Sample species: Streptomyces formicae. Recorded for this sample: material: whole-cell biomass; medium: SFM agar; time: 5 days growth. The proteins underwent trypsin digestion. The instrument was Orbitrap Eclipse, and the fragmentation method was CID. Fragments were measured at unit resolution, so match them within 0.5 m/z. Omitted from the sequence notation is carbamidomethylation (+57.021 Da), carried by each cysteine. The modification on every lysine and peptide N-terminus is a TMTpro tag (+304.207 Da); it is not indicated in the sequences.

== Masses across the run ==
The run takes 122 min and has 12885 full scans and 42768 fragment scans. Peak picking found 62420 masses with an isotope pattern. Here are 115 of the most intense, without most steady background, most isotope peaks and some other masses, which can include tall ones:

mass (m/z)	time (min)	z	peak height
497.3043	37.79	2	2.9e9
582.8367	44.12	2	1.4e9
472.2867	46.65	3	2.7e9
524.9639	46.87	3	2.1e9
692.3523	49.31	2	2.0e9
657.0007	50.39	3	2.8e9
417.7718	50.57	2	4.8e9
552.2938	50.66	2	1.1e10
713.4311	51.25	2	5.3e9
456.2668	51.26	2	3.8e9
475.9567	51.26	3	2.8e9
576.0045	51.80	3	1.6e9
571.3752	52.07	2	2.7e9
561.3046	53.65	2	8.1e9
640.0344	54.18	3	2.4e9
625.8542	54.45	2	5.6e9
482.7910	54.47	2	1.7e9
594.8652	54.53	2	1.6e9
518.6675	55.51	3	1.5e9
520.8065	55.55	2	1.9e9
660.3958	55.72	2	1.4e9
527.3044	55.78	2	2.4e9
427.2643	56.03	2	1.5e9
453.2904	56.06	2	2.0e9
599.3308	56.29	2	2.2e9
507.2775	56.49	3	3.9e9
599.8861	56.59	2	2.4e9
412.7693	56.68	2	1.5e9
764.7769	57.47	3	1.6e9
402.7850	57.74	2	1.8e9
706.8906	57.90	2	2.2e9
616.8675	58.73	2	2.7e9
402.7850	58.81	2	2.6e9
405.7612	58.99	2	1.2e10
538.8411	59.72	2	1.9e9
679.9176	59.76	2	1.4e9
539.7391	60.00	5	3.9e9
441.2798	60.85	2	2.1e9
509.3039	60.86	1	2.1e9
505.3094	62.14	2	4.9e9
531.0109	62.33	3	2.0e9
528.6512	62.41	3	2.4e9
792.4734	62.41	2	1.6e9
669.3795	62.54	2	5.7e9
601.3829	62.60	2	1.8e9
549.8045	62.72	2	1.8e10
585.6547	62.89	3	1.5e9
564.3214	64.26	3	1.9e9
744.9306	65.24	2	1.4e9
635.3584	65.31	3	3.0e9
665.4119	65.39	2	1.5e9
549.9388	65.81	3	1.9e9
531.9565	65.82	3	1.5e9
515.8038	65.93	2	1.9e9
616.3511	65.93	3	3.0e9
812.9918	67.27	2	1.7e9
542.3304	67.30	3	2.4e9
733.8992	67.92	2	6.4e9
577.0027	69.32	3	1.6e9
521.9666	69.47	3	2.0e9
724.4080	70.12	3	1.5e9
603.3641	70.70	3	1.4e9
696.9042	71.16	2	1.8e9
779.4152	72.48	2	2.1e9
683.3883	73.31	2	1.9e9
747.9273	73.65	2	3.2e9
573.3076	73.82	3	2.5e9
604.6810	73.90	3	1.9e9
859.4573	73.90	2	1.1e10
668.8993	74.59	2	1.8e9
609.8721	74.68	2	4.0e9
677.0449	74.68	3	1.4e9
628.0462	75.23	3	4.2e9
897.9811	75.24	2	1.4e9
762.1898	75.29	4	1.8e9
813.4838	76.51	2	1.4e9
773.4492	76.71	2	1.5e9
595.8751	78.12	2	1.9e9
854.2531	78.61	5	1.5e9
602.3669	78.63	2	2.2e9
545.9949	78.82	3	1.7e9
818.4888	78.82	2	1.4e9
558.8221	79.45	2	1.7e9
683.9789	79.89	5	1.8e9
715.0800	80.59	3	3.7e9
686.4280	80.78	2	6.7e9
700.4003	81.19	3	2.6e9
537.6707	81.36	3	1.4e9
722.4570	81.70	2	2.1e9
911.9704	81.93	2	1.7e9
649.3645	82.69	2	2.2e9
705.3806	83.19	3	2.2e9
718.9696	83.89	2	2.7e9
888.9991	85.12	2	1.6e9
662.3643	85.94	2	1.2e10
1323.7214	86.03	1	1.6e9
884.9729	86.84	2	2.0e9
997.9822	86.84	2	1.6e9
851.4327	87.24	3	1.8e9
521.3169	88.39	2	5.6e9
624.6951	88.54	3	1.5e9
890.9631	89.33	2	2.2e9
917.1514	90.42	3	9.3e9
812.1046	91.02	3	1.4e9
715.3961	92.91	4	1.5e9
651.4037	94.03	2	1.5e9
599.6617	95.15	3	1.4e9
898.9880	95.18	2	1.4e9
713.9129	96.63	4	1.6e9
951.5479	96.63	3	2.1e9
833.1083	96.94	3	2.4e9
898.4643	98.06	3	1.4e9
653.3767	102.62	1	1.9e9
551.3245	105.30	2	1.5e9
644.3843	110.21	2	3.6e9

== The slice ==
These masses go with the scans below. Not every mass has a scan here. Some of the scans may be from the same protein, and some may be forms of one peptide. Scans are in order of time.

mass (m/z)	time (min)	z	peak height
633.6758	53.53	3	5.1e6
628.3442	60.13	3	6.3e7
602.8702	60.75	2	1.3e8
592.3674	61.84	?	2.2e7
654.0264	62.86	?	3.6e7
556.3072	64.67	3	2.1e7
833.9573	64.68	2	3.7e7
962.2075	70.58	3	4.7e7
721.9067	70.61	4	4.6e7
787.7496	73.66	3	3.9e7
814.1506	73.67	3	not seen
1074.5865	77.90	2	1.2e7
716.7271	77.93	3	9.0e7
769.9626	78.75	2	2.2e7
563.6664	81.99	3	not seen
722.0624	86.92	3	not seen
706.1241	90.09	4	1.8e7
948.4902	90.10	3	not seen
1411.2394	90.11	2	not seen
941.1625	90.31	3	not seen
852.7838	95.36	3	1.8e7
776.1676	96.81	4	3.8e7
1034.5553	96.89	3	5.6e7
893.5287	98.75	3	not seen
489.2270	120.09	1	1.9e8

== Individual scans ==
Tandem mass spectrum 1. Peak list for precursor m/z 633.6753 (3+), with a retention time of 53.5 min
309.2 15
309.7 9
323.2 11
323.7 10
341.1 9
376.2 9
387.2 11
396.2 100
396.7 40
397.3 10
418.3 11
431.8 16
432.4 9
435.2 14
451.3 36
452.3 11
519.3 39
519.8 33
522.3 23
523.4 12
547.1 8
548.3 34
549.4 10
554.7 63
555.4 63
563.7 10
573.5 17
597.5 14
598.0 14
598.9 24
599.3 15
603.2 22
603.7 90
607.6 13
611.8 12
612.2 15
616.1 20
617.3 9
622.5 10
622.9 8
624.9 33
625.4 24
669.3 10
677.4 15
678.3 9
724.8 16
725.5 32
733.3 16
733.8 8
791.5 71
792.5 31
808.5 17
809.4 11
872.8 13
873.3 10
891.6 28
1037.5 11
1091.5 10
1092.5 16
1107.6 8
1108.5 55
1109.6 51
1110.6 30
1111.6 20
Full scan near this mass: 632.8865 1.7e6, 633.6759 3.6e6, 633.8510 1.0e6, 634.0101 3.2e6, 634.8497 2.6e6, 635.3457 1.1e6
Assigned peaks:
- 396.2: y5++
- 418.3: b1+
- 431.8: y6++
- 451.3: y1+
- 452.3: y1+ M+1
- 519.3: b2+ or b7++
- 522.3: y2+
- 548.3: a3+
- 554.7: b8++
- 603.7: b9++
- 622.9: b10-H2O++
- 724.8: b12++
- 791.5: y5+
- 792.5: y5+ M+1
- 1037.5: b7+
- 1108.5: b8+
Interpretation: LTGNAEM(+15.99)APGDAK
Conf.: 98%
Protein: Large ribosomal subunit protein bL35 (rpmI, A0A291Q4M3)

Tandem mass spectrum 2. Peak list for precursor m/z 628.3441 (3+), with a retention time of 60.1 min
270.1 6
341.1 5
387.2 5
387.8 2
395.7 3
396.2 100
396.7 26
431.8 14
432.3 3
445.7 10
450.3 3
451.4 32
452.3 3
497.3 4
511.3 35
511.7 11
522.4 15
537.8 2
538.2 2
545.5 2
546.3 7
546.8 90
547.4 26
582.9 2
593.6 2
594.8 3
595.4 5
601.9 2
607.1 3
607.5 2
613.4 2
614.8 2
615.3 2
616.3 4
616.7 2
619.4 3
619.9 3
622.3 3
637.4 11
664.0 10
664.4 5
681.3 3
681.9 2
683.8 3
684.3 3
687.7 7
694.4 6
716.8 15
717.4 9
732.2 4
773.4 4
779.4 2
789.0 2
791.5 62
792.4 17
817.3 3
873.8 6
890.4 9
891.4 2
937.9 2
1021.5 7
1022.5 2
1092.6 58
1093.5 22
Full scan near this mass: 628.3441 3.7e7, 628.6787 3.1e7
Against scan 1, the neutral mass is about 15.99 Da lighter. Recurring here: that scan's y1+, y2+, y5+, y5++ and y6++. Shifted by that mass, divided by the ion's charge: that scan's b7+ to 1021.5, b8+ to 1092.6, b8++ to 546.8, b9++ to 595.4, b12++ to 716.8.
Assigned peaks:
- 396.2: y5++
- 431.8: y6++
- 445.7: b6++
- 451.4: y1+
- 452.3: y1+ M+1
- 497.3: y7++
- 511.3: b7++
- 522.4: y2+
- 546.8: b8++
- 595.4: b9++
- 619.4: y3-H2O+
- 637.4: y3+
- 694.4: y4+
- 716.8: b12++
- 773.4: y5-H2O+
- 791.5: y5+
- 792.4: y5+ M+1
- 890.4: b6+
- 891.4: b6+ M+1
- 1021.5: b7+
- 1022.5: b7+ M+1
- 1092.6: b8+
- 1093.5: b8+ M+1
Interpretation: LTGNAEMAPGDAK
Conf.: 99%
Protein: Large ribosomal subunit protein bL35 (rpmI, A0A291Q4M3)

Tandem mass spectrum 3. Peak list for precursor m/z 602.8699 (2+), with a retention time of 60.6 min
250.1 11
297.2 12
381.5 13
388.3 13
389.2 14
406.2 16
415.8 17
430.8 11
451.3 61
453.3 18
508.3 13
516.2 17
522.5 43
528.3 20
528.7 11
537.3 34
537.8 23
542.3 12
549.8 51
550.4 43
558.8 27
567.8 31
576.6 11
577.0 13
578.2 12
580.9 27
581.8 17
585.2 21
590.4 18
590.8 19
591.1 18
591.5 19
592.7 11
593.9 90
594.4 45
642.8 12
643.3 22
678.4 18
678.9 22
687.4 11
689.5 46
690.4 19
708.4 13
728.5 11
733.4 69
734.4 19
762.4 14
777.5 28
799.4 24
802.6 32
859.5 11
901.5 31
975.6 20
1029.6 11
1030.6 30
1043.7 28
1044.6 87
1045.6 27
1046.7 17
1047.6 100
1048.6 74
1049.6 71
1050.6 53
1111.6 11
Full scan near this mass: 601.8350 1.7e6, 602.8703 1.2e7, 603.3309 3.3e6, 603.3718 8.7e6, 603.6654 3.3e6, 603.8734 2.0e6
Assigned peaks:
- 406.2: b1+
- 516.2: y5+
- 590.4: b3+
- 593.9: precursor-H2O++
- 689.5: b4+
- 690.4: b4+ M+1
- 728.5: y7+
- 799.4: y8+
- 802.6: b5+
- 859.5: b6+
- 1030.6: b8+
Interpretation: TALVLGGNR
Conf.: 90%
Protein: 3-oxoacyl-[acyl-carrier protein] reductase (KY5_4568, A0A291QDJ7)

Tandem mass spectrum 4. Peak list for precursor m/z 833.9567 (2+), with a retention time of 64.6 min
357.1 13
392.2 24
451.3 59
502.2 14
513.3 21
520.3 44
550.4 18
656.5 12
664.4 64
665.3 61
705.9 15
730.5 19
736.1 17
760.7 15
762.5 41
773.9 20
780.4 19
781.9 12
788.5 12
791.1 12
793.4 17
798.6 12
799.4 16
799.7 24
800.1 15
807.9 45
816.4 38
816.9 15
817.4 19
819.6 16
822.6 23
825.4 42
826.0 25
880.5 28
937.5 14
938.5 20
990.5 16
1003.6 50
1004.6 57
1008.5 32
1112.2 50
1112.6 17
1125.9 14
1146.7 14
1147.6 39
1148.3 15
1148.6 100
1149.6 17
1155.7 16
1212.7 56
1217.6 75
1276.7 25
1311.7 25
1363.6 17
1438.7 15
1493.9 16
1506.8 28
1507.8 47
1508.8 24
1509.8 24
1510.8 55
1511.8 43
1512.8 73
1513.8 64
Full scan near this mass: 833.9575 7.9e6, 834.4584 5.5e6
Assigned peaks:
- 392.2: b1+
- 451.3: y3+
- 520.3: b2+
- 664.4: y6+
- 730.5: b4+
- 799.4: b5-H2O+
- 825.4: precursor-H2O++
- 937.5: y9+
- 1003.6: b7+
- 1147.6: y11+
- 1311.7: b11-H2O+
Interpretation: SQPLSADAAAIYR
Conf.: 99%
Protein: Putative secreted protein (KY5_2805, A0A291Q8M6)

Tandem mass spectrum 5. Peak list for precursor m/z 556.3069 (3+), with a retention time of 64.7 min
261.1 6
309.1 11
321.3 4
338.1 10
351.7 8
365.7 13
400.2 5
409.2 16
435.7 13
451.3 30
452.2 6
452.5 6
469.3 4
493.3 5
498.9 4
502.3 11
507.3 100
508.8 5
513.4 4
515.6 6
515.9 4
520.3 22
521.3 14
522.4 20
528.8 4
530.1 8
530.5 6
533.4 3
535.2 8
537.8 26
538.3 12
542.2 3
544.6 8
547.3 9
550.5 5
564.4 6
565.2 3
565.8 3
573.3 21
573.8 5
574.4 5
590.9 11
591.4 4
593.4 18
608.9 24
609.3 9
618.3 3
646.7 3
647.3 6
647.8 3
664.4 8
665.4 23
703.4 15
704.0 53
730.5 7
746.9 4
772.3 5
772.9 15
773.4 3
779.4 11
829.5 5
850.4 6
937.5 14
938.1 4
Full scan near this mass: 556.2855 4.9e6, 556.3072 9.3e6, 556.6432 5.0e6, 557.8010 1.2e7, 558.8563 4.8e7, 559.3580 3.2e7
The same neutral mass as scan 4, in a different charge state and at about the same time. Recurring here: scan 4's b2+, b4+, y3+, y6+ and y9+.
Assigned peaks:
- 338.1: y2+
- 365.7: b4++
- 409.2: b5++
- 451.3: y3+
- 452.2: y3+ M+1
- 469.3: y9++
- 502.3: b2-H2O+ or b7++
- 520.3: b2+
- 522.4: y4+
- 537.8: b8++
- 573.3: b9++
- 593.4: y5+
- 608.9: b10++
- 664.4: y6+
- 665.4: b11++
- 730.5: b4+
- 746.9: b12++
- 779.4: y7+
- 850.4: y8+
- 937.5: y9+
Interpretation: SQPLSADAAAIYR
Conf.: 99%
Protein: Putative secreted protein (KY5_2805, A0A291Q8M6)

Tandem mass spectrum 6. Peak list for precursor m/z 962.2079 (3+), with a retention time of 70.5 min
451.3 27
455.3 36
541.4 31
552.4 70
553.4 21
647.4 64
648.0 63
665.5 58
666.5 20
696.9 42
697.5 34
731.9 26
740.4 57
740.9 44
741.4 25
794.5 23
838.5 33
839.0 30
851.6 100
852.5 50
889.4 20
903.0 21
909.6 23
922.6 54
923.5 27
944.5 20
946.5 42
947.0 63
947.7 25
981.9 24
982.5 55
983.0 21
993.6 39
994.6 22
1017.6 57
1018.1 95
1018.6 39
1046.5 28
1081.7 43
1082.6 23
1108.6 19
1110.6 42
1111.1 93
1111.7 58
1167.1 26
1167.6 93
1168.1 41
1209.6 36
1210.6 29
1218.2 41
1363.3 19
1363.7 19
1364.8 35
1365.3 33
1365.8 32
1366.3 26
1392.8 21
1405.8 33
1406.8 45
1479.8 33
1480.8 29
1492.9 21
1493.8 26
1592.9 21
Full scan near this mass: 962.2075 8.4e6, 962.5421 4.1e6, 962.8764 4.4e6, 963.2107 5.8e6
Assigned peaks:
- 451.3: y1+
- 455.3: b3++
- 541.4: b5++
- 552.4: y2+
- 553.4: y2+ M+1
- 647.4: b7++
- 665.5: y3+
- 666.5: y3+ M+1
- 696.9: b8++
- 740.4: b9++
- 794.5: y4+ or b2+
- 838.5: b11++
- 851.6: y5+
- 852.5: y5+ M+1
- 889.4: b12++
- 903.0: y15++
- 909.6: b3+
- 922.6: y6+
- 923.5: y6+ M+1
- 946.5: b13++
- 981.9: b14++
- 993.6: y7+
- 994.6: y7+ M+1
- 1017.6: b15++
- 1081.7: b5+
- 1082.6: b5+ M+1
- 1108.6: y8+
- 1111.1: b17++
- 1167.1: b18++
- 1209.6: y9+
- 1210.6: y9+ M+1
- 1392.8: b8+
- 1405.8: y11+
- 1479.8: b9+
- 1480.8: b9+ M+1
- 1492.9: y12+
Interpretation: KGDATPDVSPVTDAAGELTK
Conf.: 99%
Protein: Putative secreted protein (KY5_3040c, A0A291Q919)

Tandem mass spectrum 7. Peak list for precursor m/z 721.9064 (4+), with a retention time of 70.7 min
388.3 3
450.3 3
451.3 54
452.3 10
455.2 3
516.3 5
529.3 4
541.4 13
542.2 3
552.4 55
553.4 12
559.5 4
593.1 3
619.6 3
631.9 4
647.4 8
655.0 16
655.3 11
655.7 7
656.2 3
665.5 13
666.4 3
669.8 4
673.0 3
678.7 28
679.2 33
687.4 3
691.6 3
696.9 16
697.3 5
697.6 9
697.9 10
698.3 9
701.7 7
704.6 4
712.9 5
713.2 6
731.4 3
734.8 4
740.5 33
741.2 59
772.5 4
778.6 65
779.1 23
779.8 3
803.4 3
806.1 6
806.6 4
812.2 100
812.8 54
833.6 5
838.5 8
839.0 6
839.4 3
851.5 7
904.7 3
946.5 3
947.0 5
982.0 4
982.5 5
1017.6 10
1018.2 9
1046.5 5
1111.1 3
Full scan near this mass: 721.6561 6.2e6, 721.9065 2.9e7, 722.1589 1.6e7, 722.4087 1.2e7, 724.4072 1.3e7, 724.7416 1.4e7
The same neutral mass as scan 6, in a different charge state and at about the same time. The peaks in common include scan 6's b8++, b9++, b11++, b15++, y1+, y2+, y3+ and y5+.
Assigned peaks:
- 451.3: y1+
- 452.3: y1+ M+1
- 541.4: b5++
- 552.4: y2+
- 553.4: y2+ M+1
- 655.0: y10++
- 665.5: y3+
- 666.4: y3+ M+1
- 696.9: b8++
- 740.5: b9++
- 833.6: y5-H2O+
- 838.5: b11++
- 851.5: y5+
- 1017.6: b15++
Interpretation: KGDATPDVSPVTDAAGELTK
Conf.: 99%
Protein: Putative secreted protein (KY5_3040c, A0A291Q919)

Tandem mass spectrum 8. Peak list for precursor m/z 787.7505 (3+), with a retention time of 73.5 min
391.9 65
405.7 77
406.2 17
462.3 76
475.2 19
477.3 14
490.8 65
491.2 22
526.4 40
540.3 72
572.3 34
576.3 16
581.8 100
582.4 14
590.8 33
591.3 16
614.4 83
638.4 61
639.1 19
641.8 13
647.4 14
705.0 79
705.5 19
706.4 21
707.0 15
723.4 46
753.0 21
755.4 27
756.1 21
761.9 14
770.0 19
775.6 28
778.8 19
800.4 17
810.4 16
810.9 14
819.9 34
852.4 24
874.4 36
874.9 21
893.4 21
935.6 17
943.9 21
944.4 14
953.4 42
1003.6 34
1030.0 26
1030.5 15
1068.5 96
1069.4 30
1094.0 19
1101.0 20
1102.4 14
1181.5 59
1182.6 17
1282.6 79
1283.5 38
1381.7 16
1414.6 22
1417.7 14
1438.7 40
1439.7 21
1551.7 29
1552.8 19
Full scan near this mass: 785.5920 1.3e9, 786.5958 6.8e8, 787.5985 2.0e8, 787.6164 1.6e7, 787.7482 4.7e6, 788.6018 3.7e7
Assigned peaks:
- 405.7: b5++
- 462.3: b6++
- 475.2: y5+
- 477.3: b2+
- 490.8: b7++
- 540.3: b8++
- 576.3: y6+
- 590.8: b9++ or y11++
- 614.4: b3+
- 638.4: b10-H2O++
- 641.8: y12++
- 647.4: b10++
- 705.0: b11++
- 723.4: y7+
- 755.4: b12++
- 810.4: b5+
- 810.9: b13-H2O++
- 819.9: b13++
- 852.4: y8+
- 874.4: y17++
- 893.4: b14++
- 943.9: b15++
- 953.4: y9+
- 1030.0: b17++
- 1068.5: y10+
- 1069.4: y10+ M+1
- 1094.0: b19++
- 1181.5: y11+
- 1182.6: y11+ M+1
- 1282.6: y12+
- 1283.5: y12+ M+1
- 1381.7: y13+
- 1438.7: y14+
- 1439.7: y14+ M+1
- 1551.7: y15+
- 1552.8: y15+ M+1
Interpretation: ATHPVIGVTLDTEFTGDGAR
Conf.: 99%
Protein: Putative protease (KY5_5256, A0A291QFL8)

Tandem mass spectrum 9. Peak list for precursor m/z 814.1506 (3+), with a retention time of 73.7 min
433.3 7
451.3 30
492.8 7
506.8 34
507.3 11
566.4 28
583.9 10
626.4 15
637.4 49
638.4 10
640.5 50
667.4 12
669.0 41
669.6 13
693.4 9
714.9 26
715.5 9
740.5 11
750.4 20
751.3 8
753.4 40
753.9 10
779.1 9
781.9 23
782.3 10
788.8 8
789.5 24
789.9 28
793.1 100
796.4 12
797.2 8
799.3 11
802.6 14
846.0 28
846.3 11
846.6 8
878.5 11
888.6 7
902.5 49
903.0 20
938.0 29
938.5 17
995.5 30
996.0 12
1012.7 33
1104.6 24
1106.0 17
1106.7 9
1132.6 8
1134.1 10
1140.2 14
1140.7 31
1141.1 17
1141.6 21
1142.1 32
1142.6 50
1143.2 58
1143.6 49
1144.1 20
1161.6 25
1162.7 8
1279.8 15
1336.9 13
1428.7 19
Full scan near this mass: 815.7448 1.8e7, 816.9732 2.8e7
Assigned peaks:
- 451.3: y1+
- 506.8: b3++
- 566.4: y2+
- 583.9: b5++
- 637.4: y3+
- 638.4: y3+ M+1
- 640.5: b6++
- 669.0: b7++
- 714.9: y11++
- 750.4: y4+
- 751.3: y4+ M+1
- 781.9: b9++
- 846.0: b10++
- 878.5: y5+
- 902.5: b11++
- 938.0: b12++
- 995.5: b13++
- 1012.7: b3+
- 1104.6: y7+
- 1161.6: y8+
- 1162.7: y8+ M+1
- 1279.8: b6+
- 1336.9: b7+
- 1428.7: y11+
Interpretation: KQFPGLGPEQLADK
Conf.: 99%
Protein: Uncharacterized protein (KY5_5994, A0A291QHD9)

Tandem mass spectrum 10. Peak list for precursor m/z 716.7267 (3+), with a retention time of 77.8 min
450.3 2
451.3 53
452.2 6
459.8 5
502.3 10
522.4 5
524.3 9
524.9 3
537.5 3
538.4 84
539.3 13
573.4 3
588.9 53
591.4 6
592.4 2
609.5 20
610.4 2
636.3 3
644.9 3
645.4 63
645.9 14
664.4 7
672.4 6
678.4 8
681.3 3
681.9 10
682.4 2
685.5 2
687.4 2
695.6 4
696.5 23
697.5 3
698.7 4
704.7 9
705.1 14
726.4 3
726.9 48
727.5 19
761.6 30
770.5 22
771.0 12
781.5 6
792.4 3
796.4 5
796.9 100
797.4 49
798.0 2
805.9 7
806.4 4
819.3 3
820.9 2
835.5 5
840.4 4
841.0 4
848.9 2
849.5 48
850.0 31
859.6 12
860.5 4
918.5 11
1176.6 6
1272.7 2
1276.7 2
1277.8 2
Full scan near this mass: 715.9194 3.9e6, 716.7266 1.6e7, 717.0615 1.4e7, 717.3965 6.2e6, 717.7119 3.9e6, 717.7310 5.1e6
Assigned peaks:
- 451.3: y1+
- 452.2: y1+ M+1
- 524.3: b7++
- 538.4: y2+
- 539.3: y2+ M+1
- 588.9: b8++
- 591.4: y3-H2O+
- 609.5: y3+
- 610.4: y3+ M+1
- 645.4: b9++
- 678.4: y4-H2O+
- 696.5: y4+
- 697.5: y4+ M+1
- 726.9: b10++
- 761.6: b11-H2O++
- 770.5: b11++
- 796.9: b12-H2O++
- 849.5: b13++
- 859.6: y5+
- 860.5: y5+ M+1
- 918.5: b6+
- 1176.6: b8+
- 1272.7: b9-NH3+
Interpretation: LSDAQVEELYSASK
Conf.: 99%
Protein: biotin carboxylase (KY5_5057c, A0A291QF60)

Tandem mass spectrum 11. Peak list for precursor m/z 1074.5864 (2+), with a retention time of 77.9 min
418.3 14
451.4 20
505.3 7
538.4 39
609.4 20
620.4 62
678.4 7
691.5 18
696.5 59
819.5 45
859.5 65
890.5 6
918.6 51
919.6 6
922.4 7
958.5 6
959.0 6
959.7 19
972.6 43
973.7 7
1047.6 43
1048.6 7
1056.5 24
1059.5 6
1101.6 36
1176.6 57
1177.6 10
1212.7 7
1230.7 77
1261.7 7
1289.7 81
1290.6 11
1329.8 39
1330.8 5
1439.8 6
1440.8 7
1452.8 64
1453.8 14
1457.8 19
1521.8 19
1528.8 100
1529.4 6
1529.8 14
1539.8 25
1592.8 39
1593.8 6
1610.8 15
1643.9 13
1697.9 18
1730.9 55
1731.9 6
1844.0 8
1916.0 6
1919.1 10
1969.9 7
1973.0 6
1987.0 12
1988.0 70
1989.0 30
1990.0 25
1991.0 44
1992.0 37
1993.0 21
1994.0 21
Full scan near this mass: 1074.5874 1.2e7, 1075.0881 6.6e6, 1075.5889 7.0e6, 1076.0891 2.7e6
Same neutral mass as scan 10, in a different charge state and at about the same time. The peaks in common include that scan's b6+, b8+, y1+, y2+, y3+, y4+ and y5+.
Assigned peaks:
- 418.3: b1+
- 451.4: y1+
- 505.3: b2+
- 538.4: y2+
- 609.4: y3+
- 620.4: b3+
- 678.4: y4-H2O+
- 691.5: b4+
- 696.5: y4+
- 819.5: b5+
- 859.5: y5+
- 890.5: a6+
- 918.6: b6+
- 919.6: b6+ M+1
- 972.6: y6+
- 973.7: y6+ M+1
- 1047.6: b7+
- 1048.6: b7+ M+1
- 1101.6: y7+
- 1176.6: b8+
- 1177.6: b8+ M+1
- 1212.7: y8-H2O+
- 1230.7: y8+
- 1261.7: a9+
- 1289.7: b9+
- 1290.6: b9+ M+1
- 1329.8: y9+
- 1330.8: y9+ M+1
- 1439.8: y10-H2O+
- 1440.8: y10-NH3+
- 1452.8: b10+
- 1453.8: b10+ M+1
- 1457.8: y10+
- 1521.8: b11-H2O+
- 1528.8: y11+
- 1539.8: b11+
- 1592.8: b12-H2O+
- 1610.8: b12+
- 1643.9: y12+
- 1697.9: b13+
- 1730.9: y13+
- 1731.9: y13+ M+1
Interpretation: LSDAQVEELYSASK
Conf.: 99%
Protein: biotin carboxylase (KY5_5057c, A0A291QF60)

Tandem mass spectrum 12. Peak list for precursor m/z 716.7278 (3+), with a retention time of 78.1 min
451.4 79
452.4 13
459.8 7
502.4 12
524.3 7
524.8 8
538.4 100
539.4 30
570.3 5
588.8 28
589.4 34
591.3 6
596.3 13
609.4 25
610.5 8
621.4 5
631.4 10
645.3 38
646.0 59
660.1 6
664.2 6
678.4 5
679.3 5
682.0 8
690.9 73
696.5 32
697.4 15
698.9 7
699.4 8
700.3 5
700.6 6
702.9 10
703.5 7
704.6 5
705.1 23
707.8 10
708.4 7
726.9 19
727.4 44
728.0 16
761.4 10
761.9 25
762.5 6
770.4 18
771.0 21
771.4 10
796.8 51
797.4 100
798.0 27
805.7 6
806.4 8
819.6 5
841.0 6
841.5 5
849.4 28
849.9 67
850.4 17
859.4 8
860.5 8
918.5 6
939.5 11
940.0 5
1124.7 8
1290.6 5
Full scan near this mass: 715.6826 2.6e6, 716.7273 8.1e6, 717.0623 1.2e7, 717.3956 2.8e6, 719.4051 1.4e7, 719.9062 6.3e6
Same precursor as scan 10 and at about the same time. Recurring here: scan 10's b10++, b11++, b13++, y1+, y2+, y3+, y4+ and y5+.
Assigned peaks:
- 451.4: y1+
- 452.4: y1+ M+1
- 524.3: b7++
- 538.4: y2+
- 539.4: y2+ M+1
- 588.8: b8++
- 591.3: y3-H2O+
- 609.4: y3+
- 610.5: y3+ M+1
- 645.3: b9++
- 678.4: y4-H2O+
- 696.5: y4+
- 697.4: y4+ M+1
- 726.9: b10++
- 761.4: b11-H2O++
- 770.4: b11++
- 796.8: b12-H2O++
- 819.6: b5+
- 841.5: y5-H2O+
- 849.9: b13++
- 859.4: y5+
- 918.5: b6+
Interpretation: LSDAQVEELYSASK
Conf.: 99%
Protein: biotin carboxylase (KY5_5057c, A0A291QF60)

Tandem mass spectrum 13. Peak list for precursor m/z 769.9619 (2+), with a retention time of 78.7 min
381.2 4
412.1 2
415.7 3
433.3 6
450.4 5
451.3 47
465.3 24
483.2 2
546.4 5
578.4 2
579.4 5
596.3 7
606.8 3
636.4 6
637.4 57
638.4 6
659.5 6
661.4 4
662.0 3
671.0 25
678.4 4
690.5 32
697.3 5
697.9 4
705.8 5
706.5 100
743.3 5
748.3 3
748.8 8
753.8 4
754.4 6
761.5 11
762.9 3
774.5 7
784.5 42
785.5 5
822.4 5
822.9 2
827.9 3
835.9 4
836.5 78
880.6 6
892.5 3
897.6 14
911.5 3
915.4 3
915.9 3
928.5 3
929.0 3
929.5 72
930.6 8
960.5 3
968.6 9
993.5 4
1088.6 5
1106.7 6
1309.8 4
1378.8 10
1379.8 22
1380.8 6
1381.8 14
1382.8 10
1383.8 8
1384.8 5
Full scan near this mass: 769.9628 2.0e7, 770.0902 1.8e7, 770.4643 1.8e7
Assigned peaks:
- 451.3: y1+
- 546.4: b2+
- 579.4: y2+
- 659.5: b3+
- 774.5: b4+
- 880.6: y4+
- 960.5: b5+
- 993.5: y5+
- 1106.7: y6+
Interpretation: QLLDWQK
Conf.: 90%
Protein: GTP pyrophosphokinase (KY5_1297c, A0A291Q486)

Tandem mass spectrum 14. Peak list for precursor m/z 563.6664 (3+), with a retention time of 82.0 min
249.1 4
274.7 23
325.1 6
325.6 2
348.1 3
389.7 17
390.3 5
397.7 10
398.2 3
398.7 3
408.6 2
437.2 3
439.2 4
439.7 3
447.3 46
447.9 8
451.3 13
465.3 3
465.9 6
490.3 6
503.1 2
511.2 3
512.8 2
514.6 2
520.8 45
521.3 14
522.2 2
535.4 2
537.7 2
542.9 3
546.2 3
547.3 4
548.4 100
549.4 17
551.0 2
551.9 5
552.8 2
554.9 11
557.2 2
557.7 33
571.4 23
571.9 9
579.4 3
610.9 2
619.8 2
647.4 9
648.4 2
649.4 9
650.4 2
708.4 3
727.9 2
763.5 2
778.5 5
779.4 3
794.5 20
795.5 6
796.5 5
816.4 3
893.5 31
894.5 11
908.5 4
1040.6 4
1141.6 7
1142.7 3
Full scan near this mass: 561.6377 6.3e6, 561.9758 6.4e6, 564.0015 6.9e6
Assigned peaks:
- 274.7: y2++ or b2++
- 389.7: y4-H2O++
- 397.7: b4++
- 447.3: b5++
- 451.3: y1+
- 520.8: b6++
- 548.4: y2+
- 549.4: y2+ M+1
- 557.7: precursor-H2O+++
- 571.4: y7++ or b7++
- 619.8: b8++
- 647.4: b3+
- 648.4: b3+ M+1
- 649.4: y3+
- 650.4: y3+ M+1
- 778.5: y4-H2O+
- 794.5: b4+
- 795.5: b4+ M+1
- 893.5: b5+
- 894.5: b5+ M+1
- 1040.6: b6+
Interpretation: NEVFVFTPK
Conf.: 99%
Protein: GTP pyrophosphokinase (KY5_1297c, A0A291Q486)

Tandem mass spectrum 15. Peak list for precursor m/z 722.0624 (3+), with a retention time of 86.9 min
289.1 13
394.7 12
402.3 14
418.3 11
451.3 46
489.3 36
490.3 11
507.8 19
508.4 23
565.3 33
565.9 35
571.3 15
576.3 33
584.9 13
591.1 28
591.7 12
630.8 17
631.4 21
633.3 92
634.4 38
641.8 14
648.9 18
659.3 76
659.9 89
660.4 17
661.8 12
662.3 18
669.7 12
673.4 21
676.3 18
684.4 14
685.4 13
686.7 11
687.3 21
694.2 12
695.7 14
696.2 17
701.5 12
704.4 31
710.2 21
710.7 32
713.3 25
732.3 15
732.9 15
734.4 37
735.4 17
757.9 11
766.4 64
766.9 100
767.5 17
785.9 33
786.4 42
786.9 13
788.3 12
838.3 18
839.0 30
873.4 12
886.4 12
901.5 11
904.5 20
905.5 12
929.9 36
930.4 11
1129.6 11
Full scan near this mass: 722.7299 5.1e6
Assigned peaks:
- 289.1: y2+
- 402.3: y3+
- 418.3: b1+
- 489.3: y4+
- 490.3: y4+ M+1
- 576.3: y5+
- 630.8: b8++
- 633.3: y6+
- 634.4: y6+ M+1
- 659.3: b9++
- 734.4: y7+
- 735.4: y7+ M+1
- 766.4: b11++
- 785.9: b12-H2O++
- 788.3: b4+
- 901.5: b5+
- 904.5: y9+
- 905.5: y9+ M+1
- 1129.6: b7+
Interpretation: IQNQLLDMGLTGSSINR
Conf.: 99%
Protein: Peptidoglycan bound protein (LPXTG motif) (KY5_7238c, A0A291QL68)

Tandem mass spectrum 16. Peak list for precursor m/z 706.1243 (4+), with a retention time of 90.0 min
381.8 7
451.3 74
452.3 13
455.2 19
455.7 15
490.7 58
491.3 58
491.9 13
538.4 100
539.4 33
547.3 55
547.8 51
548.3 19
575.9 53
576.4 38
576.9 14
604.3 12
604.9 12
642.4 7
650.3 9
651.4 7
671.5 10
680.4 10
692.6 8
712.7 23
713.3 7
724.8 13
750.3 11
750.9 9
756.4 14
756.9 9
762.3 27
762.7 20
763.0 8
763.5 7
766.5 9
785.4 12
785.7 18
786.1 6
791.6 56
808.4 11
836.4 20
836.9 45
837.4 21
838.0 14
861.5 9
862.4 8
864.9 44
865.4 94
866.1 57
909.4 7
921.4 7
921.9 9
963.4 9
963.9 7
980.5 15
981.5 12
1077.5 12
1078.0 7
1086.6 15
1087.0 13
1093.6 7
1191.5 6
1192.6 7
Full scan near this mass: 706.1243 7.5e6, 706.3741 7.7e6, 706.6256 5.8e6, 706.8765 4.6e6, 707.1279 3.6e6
Assigned peaks:
- 381.8: b5++
- 451.3: y1+
- 452.3: y1+ M+1
- 538.4: y2+
- 539.4: y2+ M+1
- 575.9: b9++
- 712.7: b12++
- 750.3: y11++
- 766.5: y4+
- 808.4: y12++
- 836.9: y13++
- 865.4: y14++
- 909.4: b6+
- 921.4: y15++
- 980.5: b7+
- 981.5: b7+ M+1
- 1093.6: b8+
Interpretation: AADEAFALGGDTPATSYLDISK
Conf.: 99%
Protein: biotin carboxylase (KY5_5057c, A0A291QF60)

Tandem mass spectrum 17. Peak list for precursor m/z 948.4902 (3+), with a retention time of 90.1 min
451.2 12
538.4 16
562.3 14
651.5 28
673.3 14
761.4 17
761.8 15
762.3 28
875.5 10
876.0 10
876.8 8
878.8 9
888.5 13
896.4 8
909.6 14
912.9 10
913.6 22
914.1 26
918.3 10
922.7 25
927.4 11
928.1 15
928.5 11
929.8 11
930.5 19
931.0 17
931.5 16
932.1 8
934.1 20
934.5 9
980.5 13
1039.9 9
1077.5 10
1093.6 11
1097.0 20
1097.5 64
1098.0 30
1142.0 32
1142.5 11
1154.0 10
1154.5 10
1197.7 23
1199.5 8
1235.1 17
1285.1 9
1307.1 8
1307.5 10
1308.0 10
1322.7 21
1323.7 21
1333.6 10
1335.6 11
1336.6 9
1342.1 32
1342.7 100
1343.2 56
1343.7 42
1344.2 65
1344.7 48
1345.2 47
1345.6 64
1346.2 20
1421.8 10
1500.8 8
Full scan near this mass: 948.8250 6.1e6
Assigned peaks: -
Interpretation: no reliable match

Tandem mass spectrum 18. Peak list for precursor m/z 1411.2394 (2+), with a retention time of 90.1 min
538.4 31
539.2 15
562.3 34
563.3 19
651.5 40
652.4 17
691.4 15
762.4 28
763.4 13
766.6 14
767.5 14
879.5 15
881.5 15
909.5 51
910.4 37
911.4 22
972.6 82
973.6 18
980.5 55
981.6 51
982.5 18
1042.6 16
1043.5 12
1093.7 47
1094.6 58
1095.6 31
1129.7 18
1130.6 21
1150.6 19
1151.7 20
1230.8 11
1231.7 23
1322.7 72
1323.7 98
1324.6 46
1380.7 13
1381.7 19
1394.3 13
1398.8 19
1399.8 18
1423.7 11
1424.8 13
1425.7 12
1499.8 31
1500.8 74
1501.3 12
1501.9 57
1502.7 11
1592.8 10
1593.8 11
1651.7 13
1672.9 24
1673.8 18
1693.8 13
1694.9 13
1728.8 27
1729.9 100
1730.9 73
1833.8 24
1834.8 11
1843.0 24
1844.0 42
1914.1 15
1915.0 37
The same neutral mass as scan 16, at another charge and at about the same time. Recurring here: that scan's b6+, b7+, b8+, y2+ and y4+.
Assigned peaks:
- 538.4: y2+
- 562.3: b3+
- 651.5: y3+
- 652.4: y3+ M+1
- 691.4: b4+
- 762.4: b5+
- 763.4: b5+ M+1
- 766.6: y4+
- 879.5: y5+
- 881.5: a6+
- 909.5: b6+
- 910.4: b6+ M+1
- 980.5: b7+
- 1042.6: y6+
- 1043.5: y6+ M+1
- 1093.7: b8+
- 1129.7: y7+
- 1130.6: y19++
- 1150.6: b9+
- 1230.8: y8+
- 1322.7: b11+
- 1381.7: y10-NH3+
- 1398.8: y10+
- 1399.8: y10+ M+1
- 1423.7: b12+
- 1499.8: y11+
- 1728.8: y14+
Interpretation: AADEAFALGGDTPATSYLDISK
Conf.: 99%
Protein: biotin carboxylase (KY5_5057c, A0A291QF60)

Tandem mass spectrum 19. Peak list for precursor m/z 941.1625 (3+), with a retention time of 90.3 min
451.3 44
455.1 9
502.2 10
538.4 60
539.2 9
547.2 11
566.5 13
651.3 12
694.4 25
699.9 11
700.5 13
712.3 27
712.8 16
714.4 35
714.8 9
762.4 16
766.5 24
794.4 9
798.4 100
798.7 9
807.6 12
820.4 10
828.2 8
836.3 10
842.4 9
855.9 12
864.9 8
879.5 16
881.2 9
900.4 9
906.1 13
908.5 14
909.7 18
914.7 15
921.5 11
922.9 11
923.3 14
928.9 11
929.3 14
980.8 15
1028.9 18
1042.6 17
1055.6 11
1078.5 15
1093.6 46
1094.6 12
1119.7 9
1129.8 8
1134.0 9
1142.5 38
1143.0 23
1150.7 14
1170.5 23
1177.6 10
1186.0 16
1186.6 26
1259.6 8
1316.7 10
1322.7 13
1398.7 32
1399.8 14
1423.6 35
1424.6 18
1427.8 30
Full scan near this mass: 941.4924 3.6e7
Same neutral mass as scan 18, at another charge and at about the same time. Recurring here: scan 18's b11+, b12+, y2+, y4+, y5+, y6+, y7+ and y10+.
Assigned peaks:
- 451.3: y1+
- 538.4: y2+
- 539.2: y2+ M+1
- 651.3: y3+ or y9++
- 699.9: y10++
- 712.3: b12++
- 762.4: b5+
- 766.5: y4+
- 864.9: y14++
- 879.5: y5+
- 921.5: y15++
- 1042.6: y6+
- 1093.6: b8+
- 1094.6: b8+ M+1
- 1129.8: y7+
- 1142.5: b20++
- 1150.7: b9+
- 1186.0: b21++
- 1322.7: b11+
- 1398.7: y10+
- 1399.8: y10+ M+1
- 1423.6: b12+
- 1424.6: b12+ M+1
Interpretation: AADEAFALGGDTPATSYLDISK
Conf.: 99%
Protein: biotin carboxylase (KY5_5057c, A0A291QF60)

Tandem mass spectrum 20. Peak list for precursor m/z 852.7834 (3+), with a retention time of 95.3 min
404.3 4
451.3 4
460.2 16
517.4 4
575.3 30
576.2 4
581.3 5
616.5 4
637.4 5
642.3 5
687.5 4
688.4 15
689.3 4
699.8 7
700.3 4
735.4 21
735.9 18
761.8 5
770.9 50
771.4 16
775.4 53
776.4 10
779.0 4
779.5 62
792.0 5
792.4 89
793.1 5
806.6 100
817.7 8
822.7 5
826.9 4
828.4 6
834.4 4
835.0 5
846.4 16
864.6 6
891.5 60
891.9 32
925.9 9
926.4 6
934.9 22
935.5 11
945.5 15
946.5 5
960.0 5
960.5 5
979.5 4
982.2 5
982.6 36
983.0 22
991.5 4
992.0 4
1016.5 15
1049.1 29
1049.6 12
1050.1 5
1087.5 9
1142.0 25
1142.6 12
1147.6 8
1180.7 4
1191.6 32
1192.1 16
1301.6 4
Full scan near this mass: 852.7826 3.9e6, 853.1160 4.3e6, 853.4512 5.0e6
Assigned peaks:
- 460.2: y3+
- 575.3: y4+
- 576.2: y4+ M+1
- 637.4: y12++
- 642.3: b10++
- 688.4: y5+
- 689.3: y5+ M+1
- 699.8: b11++
- 735.4: b12++
- 770.9: b13++
- 775.4: y6+
- 776.4: y6+ M+1
- 806.6: b14++
- 846.4: y7+
- 891.5: b16++
- 925.9: b17-H2O++
- 934.9: b17++
- 945.5: y8+
- 946.5: y8+ M+1
- 982.6: b18-H2O++
- 991.5: b18++
- 1016.5: y9+
- 1049.1: b19++ or y21-H2O++
- 1087.5: y10+
- 1142.0: b20++
- 1191.6: b21++
Interpretation: HAVTDALAAEDAAAVASLDWVR
Conf.: 99%
Protein: Transcriptional regulator, TetR family (KY5_3407c, A0A291QAC8)

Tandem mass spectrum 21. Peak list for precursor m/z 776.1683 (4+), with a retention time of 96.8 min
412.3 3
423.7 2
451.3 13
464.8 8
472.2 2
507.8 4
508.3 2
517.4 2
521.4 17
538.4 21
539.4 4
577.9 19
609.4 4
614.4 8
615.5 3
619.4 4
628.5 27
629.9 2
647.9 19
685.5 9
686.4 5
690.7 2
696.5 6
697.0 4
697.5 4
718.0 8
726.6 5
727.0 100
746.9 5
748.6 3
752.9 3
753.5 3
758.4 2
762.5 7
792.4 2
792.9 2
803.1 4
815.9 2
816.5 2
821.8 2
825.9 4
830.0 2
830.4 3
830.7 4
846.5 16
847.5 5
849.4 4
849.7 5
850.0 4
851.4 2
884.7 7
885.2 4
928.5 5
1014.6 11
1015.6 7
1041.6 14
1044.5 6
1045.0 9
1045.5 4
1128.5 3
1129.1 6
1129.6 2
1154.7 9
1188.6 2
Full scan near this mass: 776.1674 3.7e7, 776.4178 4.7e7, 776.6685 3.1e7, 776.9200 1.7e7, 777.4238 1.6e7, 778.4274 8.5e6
Against scan 12, the neutral mass is about 953.48 Da heavier. Shared peaks include scan 12's y1+, y2+, y3+ and y4+.
Assigned peaks:
- 451.3: y1+
- 517.4: b2+
- 521.4: y2-NH3+
- 538.4: y2+
- 539.4: y2+ M+1
- 609.4: y3+
- 628.5: b3-H2O+
- 696.5: y4+
- 846.5: b5+
- 847.5: b5+ M+1
- 1014.6: b7+
- 1015.6: b7+ M+1
- 1045.0: y16++
Interpretation: LVEEAPAPFLSDAQVEELYSASK
Conf.: 90%
Protein: biotin carboxylase (KY5_5057c, A0A291QF60)

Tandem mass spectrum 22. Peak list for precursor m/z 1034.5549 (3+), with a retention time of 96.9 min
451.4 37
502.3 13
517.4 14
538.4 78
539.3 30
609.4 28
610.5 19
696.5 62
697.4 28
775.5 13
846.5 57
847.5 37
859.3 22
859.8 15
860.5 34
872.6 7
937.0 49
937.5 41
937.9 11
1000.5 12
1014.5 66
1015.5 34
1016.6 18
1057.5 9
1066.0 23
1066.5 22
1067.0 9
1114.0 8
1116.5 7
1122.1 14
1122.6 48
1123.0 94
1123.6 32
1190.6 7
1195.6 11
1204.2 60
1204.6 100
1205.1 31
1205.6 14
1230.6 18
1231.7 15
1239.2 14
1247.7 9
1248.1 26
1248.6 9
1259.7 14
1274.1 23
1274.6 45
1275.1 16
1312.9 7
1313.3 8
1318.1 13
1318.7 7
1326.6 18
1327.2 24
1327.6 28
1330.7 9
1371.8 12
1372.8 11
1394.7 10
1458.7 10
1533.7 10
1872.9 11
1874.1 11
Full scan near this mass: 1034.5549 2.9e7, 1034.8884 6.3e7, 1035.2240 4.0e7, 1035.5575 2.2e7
The same neutral mass as scan 21, at another charge and at about the same time. Recurring here: that scan's b2+, b5+, b7+, y1+, y2+, y3+ and y4+.
Assigned peaks:
- 451.4: y1+
- 517.4: b2+
- 538.4: y2+
- 539.3: y2+ M+1
- 609.4: y3+
- 696.5: y4+
- 697.4: y4+ M+1
- 775.5: b4+
- 846.5: b5+
- 847.5: b5+ M+1
- 937.0: b15++
- 1014.5: b7+
- 1015.5: b7+ M+1
- 1066.0: b17++
- 1122.6: b18++
- 1230.6: y8+
- 1231.7: y8+ M+1
- 1274.1: b21-H2O++ or b21-NH3++
- 1312.9: y9-NH3+
- 1326.6: b22++
- 1371.8: b10+
- 1372.8: b10+ M+1
- 1458.7: b11+
Interpretation: LVEEAPAPFLSDAQVEELYSASK
Conf.: 99%
Protein: biotin carboxylase (KY5_5057c, A0A291QF60)

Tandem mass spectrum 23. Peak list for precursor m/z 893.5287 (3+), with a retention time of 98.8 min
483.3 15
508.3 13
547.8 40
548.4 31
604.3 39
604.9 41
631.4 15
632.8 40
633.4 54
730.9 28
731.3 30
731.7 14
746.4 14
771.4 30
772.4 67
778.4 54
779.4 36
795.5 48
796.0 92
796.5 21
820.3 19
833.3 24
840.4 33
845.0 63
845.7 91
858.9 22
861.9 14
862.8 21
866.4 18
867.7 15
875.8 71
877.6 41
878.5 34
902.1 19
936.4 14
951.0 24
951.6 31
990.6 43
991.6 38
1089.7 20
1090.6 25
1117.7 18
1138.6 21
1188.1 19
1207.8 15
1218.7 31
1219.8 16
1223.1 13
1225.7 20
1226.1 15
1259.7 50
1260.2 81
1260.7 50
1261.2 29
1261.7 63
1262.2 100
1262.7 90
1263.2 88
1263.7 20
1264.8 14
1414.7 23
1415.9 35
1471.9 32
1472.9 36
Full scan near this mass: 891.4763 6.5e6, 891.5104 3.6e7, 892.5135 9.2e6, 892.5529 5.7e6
Assigned peaks:
- 483.3: b3++
- 547.8: b4++
- 604.3: b5++
- 631.4: y6+
- 632.8: b6++
- 731.3: b8++
- 778.4: y7+
- 795.5: b9++
- 845.0: b10++
- 877.6: y8+
- 951.6: b12++
- 990.6: y9+
- 1089.7: y10+
- 1138.6: y18++
- 1207.8: b5+
- 1218.7: y11+
- 1219.8: y11+ M+1
- 1414.7: y13+
- 1471.9: y14+
- 1472.9: y14+ M+1
Interpretation: VKEELGPVEVLVFNAGITR
Conf.: 99%
Protein: 3-oxoacyl-[acyl-carrier protein] reductase (KY5_4568, A0A291QDJ7)

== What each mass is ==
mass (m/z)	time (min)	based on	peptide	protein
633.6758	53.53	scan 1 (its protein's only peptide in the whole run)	LTGNAEM(+15.99)APGDAK	rpmI (rests on one peptide)
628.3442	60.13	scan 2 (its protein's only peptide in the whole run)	LTGNAEMAPGDAK	rpmI (rests on one peptide)
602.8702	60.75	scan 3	TALVLGGNR	3-oxoacyl-[acyl-carrier protein] reductase (A0A291QDJ7)
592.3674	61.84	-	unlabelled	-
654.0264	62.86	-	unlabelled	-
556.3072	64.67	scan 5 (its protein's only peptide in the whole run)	SQPLSADAAAIYR	Putative secreted protein (A0A291Q8M6) (rests on one peptide)
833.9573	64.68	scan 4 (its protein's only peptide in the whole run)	SQPLSADAAAIYR	Putative secreted protein (A0A291Q8M6) (rests on one peptide)
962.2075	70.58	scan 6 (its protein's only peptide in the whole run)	KGDATPDVSPVTDAAGELTK	Putative secreted protein (A0A291Q919) (rests on one peptide)
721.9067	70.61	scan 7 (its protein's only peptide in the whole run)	KGDATPDVSPVTDAAGELTK	Putative secreted protein (A0A291Q919) (rests on one peptide)
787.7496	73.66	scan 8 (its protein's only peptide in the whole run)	ATHPVIGVTLDTEFTGDGAR	Putative protease (A0A291QFL8) (rests on one peptide)
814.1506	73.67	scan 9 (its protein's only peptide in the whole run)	KQFPGLGPEQLADK	Uncharacterized protein (A0A291QHD9) (rests on one peptide)
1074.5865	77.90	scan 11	LSDAQVEELYSASK	biotin carboxylase (A0A291QF60)
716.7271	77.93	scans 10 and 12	LSDAQVEELYSASK	biotin carboxylase (A0A291QF60)
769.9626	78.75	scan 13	QLLDWQK	GTP pyrophosphokinase (A0A291Q486)
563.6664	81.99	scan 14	NEVFVFTPK	GTP pyrophosphokinase (A0A291Q486)
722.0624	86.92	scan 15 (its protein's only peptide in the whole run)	IQNQLLDMGLTGSSINR	Peptidoglycan bound protein (LPXTG motif) (A0A291QL68) (rests on one peptide)
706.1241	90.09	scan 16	AADEAFALGGDTPATSYLDISK	biotin carboxylase (A0A291QF60)
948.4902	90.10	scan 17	unlabelled	-
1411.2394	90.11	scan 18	AADEAFALGGDTPATSYLDISK	biotin carboxylase (A0A291QF60)
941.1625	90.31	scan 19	AADEAFALGGDTPATSYLDISK	biotin carboxylase (A0A291QF60)
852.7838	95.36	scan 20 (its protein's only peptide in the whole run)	HAVTDALAAEDAAAVASLDWVR	Transcriptional regulator, TetR family (A0A291QAC8) (rests on one peptide)
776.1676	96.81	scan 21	LVEEAPAPFLSDAQVEELYSASK	biotin carboxylase (A0A291QF60)
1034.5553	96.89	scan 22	LVEEAPAPFLSDAQVEELYSASK	biotin carboxylase (A0A291QF60)
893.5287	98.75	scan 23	VKEELGPVEVLVFNAGITR	3-oxoacyl-[acyl-carrier protein] reductase (A0A291QDJ7)
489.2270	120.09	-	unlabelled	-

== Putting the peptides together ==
- Scans 3 and 23: 2 peptides of 3-oxoacyl-[acyl-carrier protein] reductase (KY5_4568, A0A291QDJ7). These scans cover residues 4-12 and 62-80 of its 234 residues.
- Scans 10, 11, 12, 16, 18, 19, 21 and 22: 3 peptides of biotin carboxylase (KY5_5057c, A0A291QF60). These scans cover residues 43-64 and 237-259 of its 591 residues.
- Scans 13 and 14: 2 peptides of GTP pyrophosphokinase (KY5_1297c, A0A291Q486). These scans cover residues 479-485 and 504-512 of its 846 residues.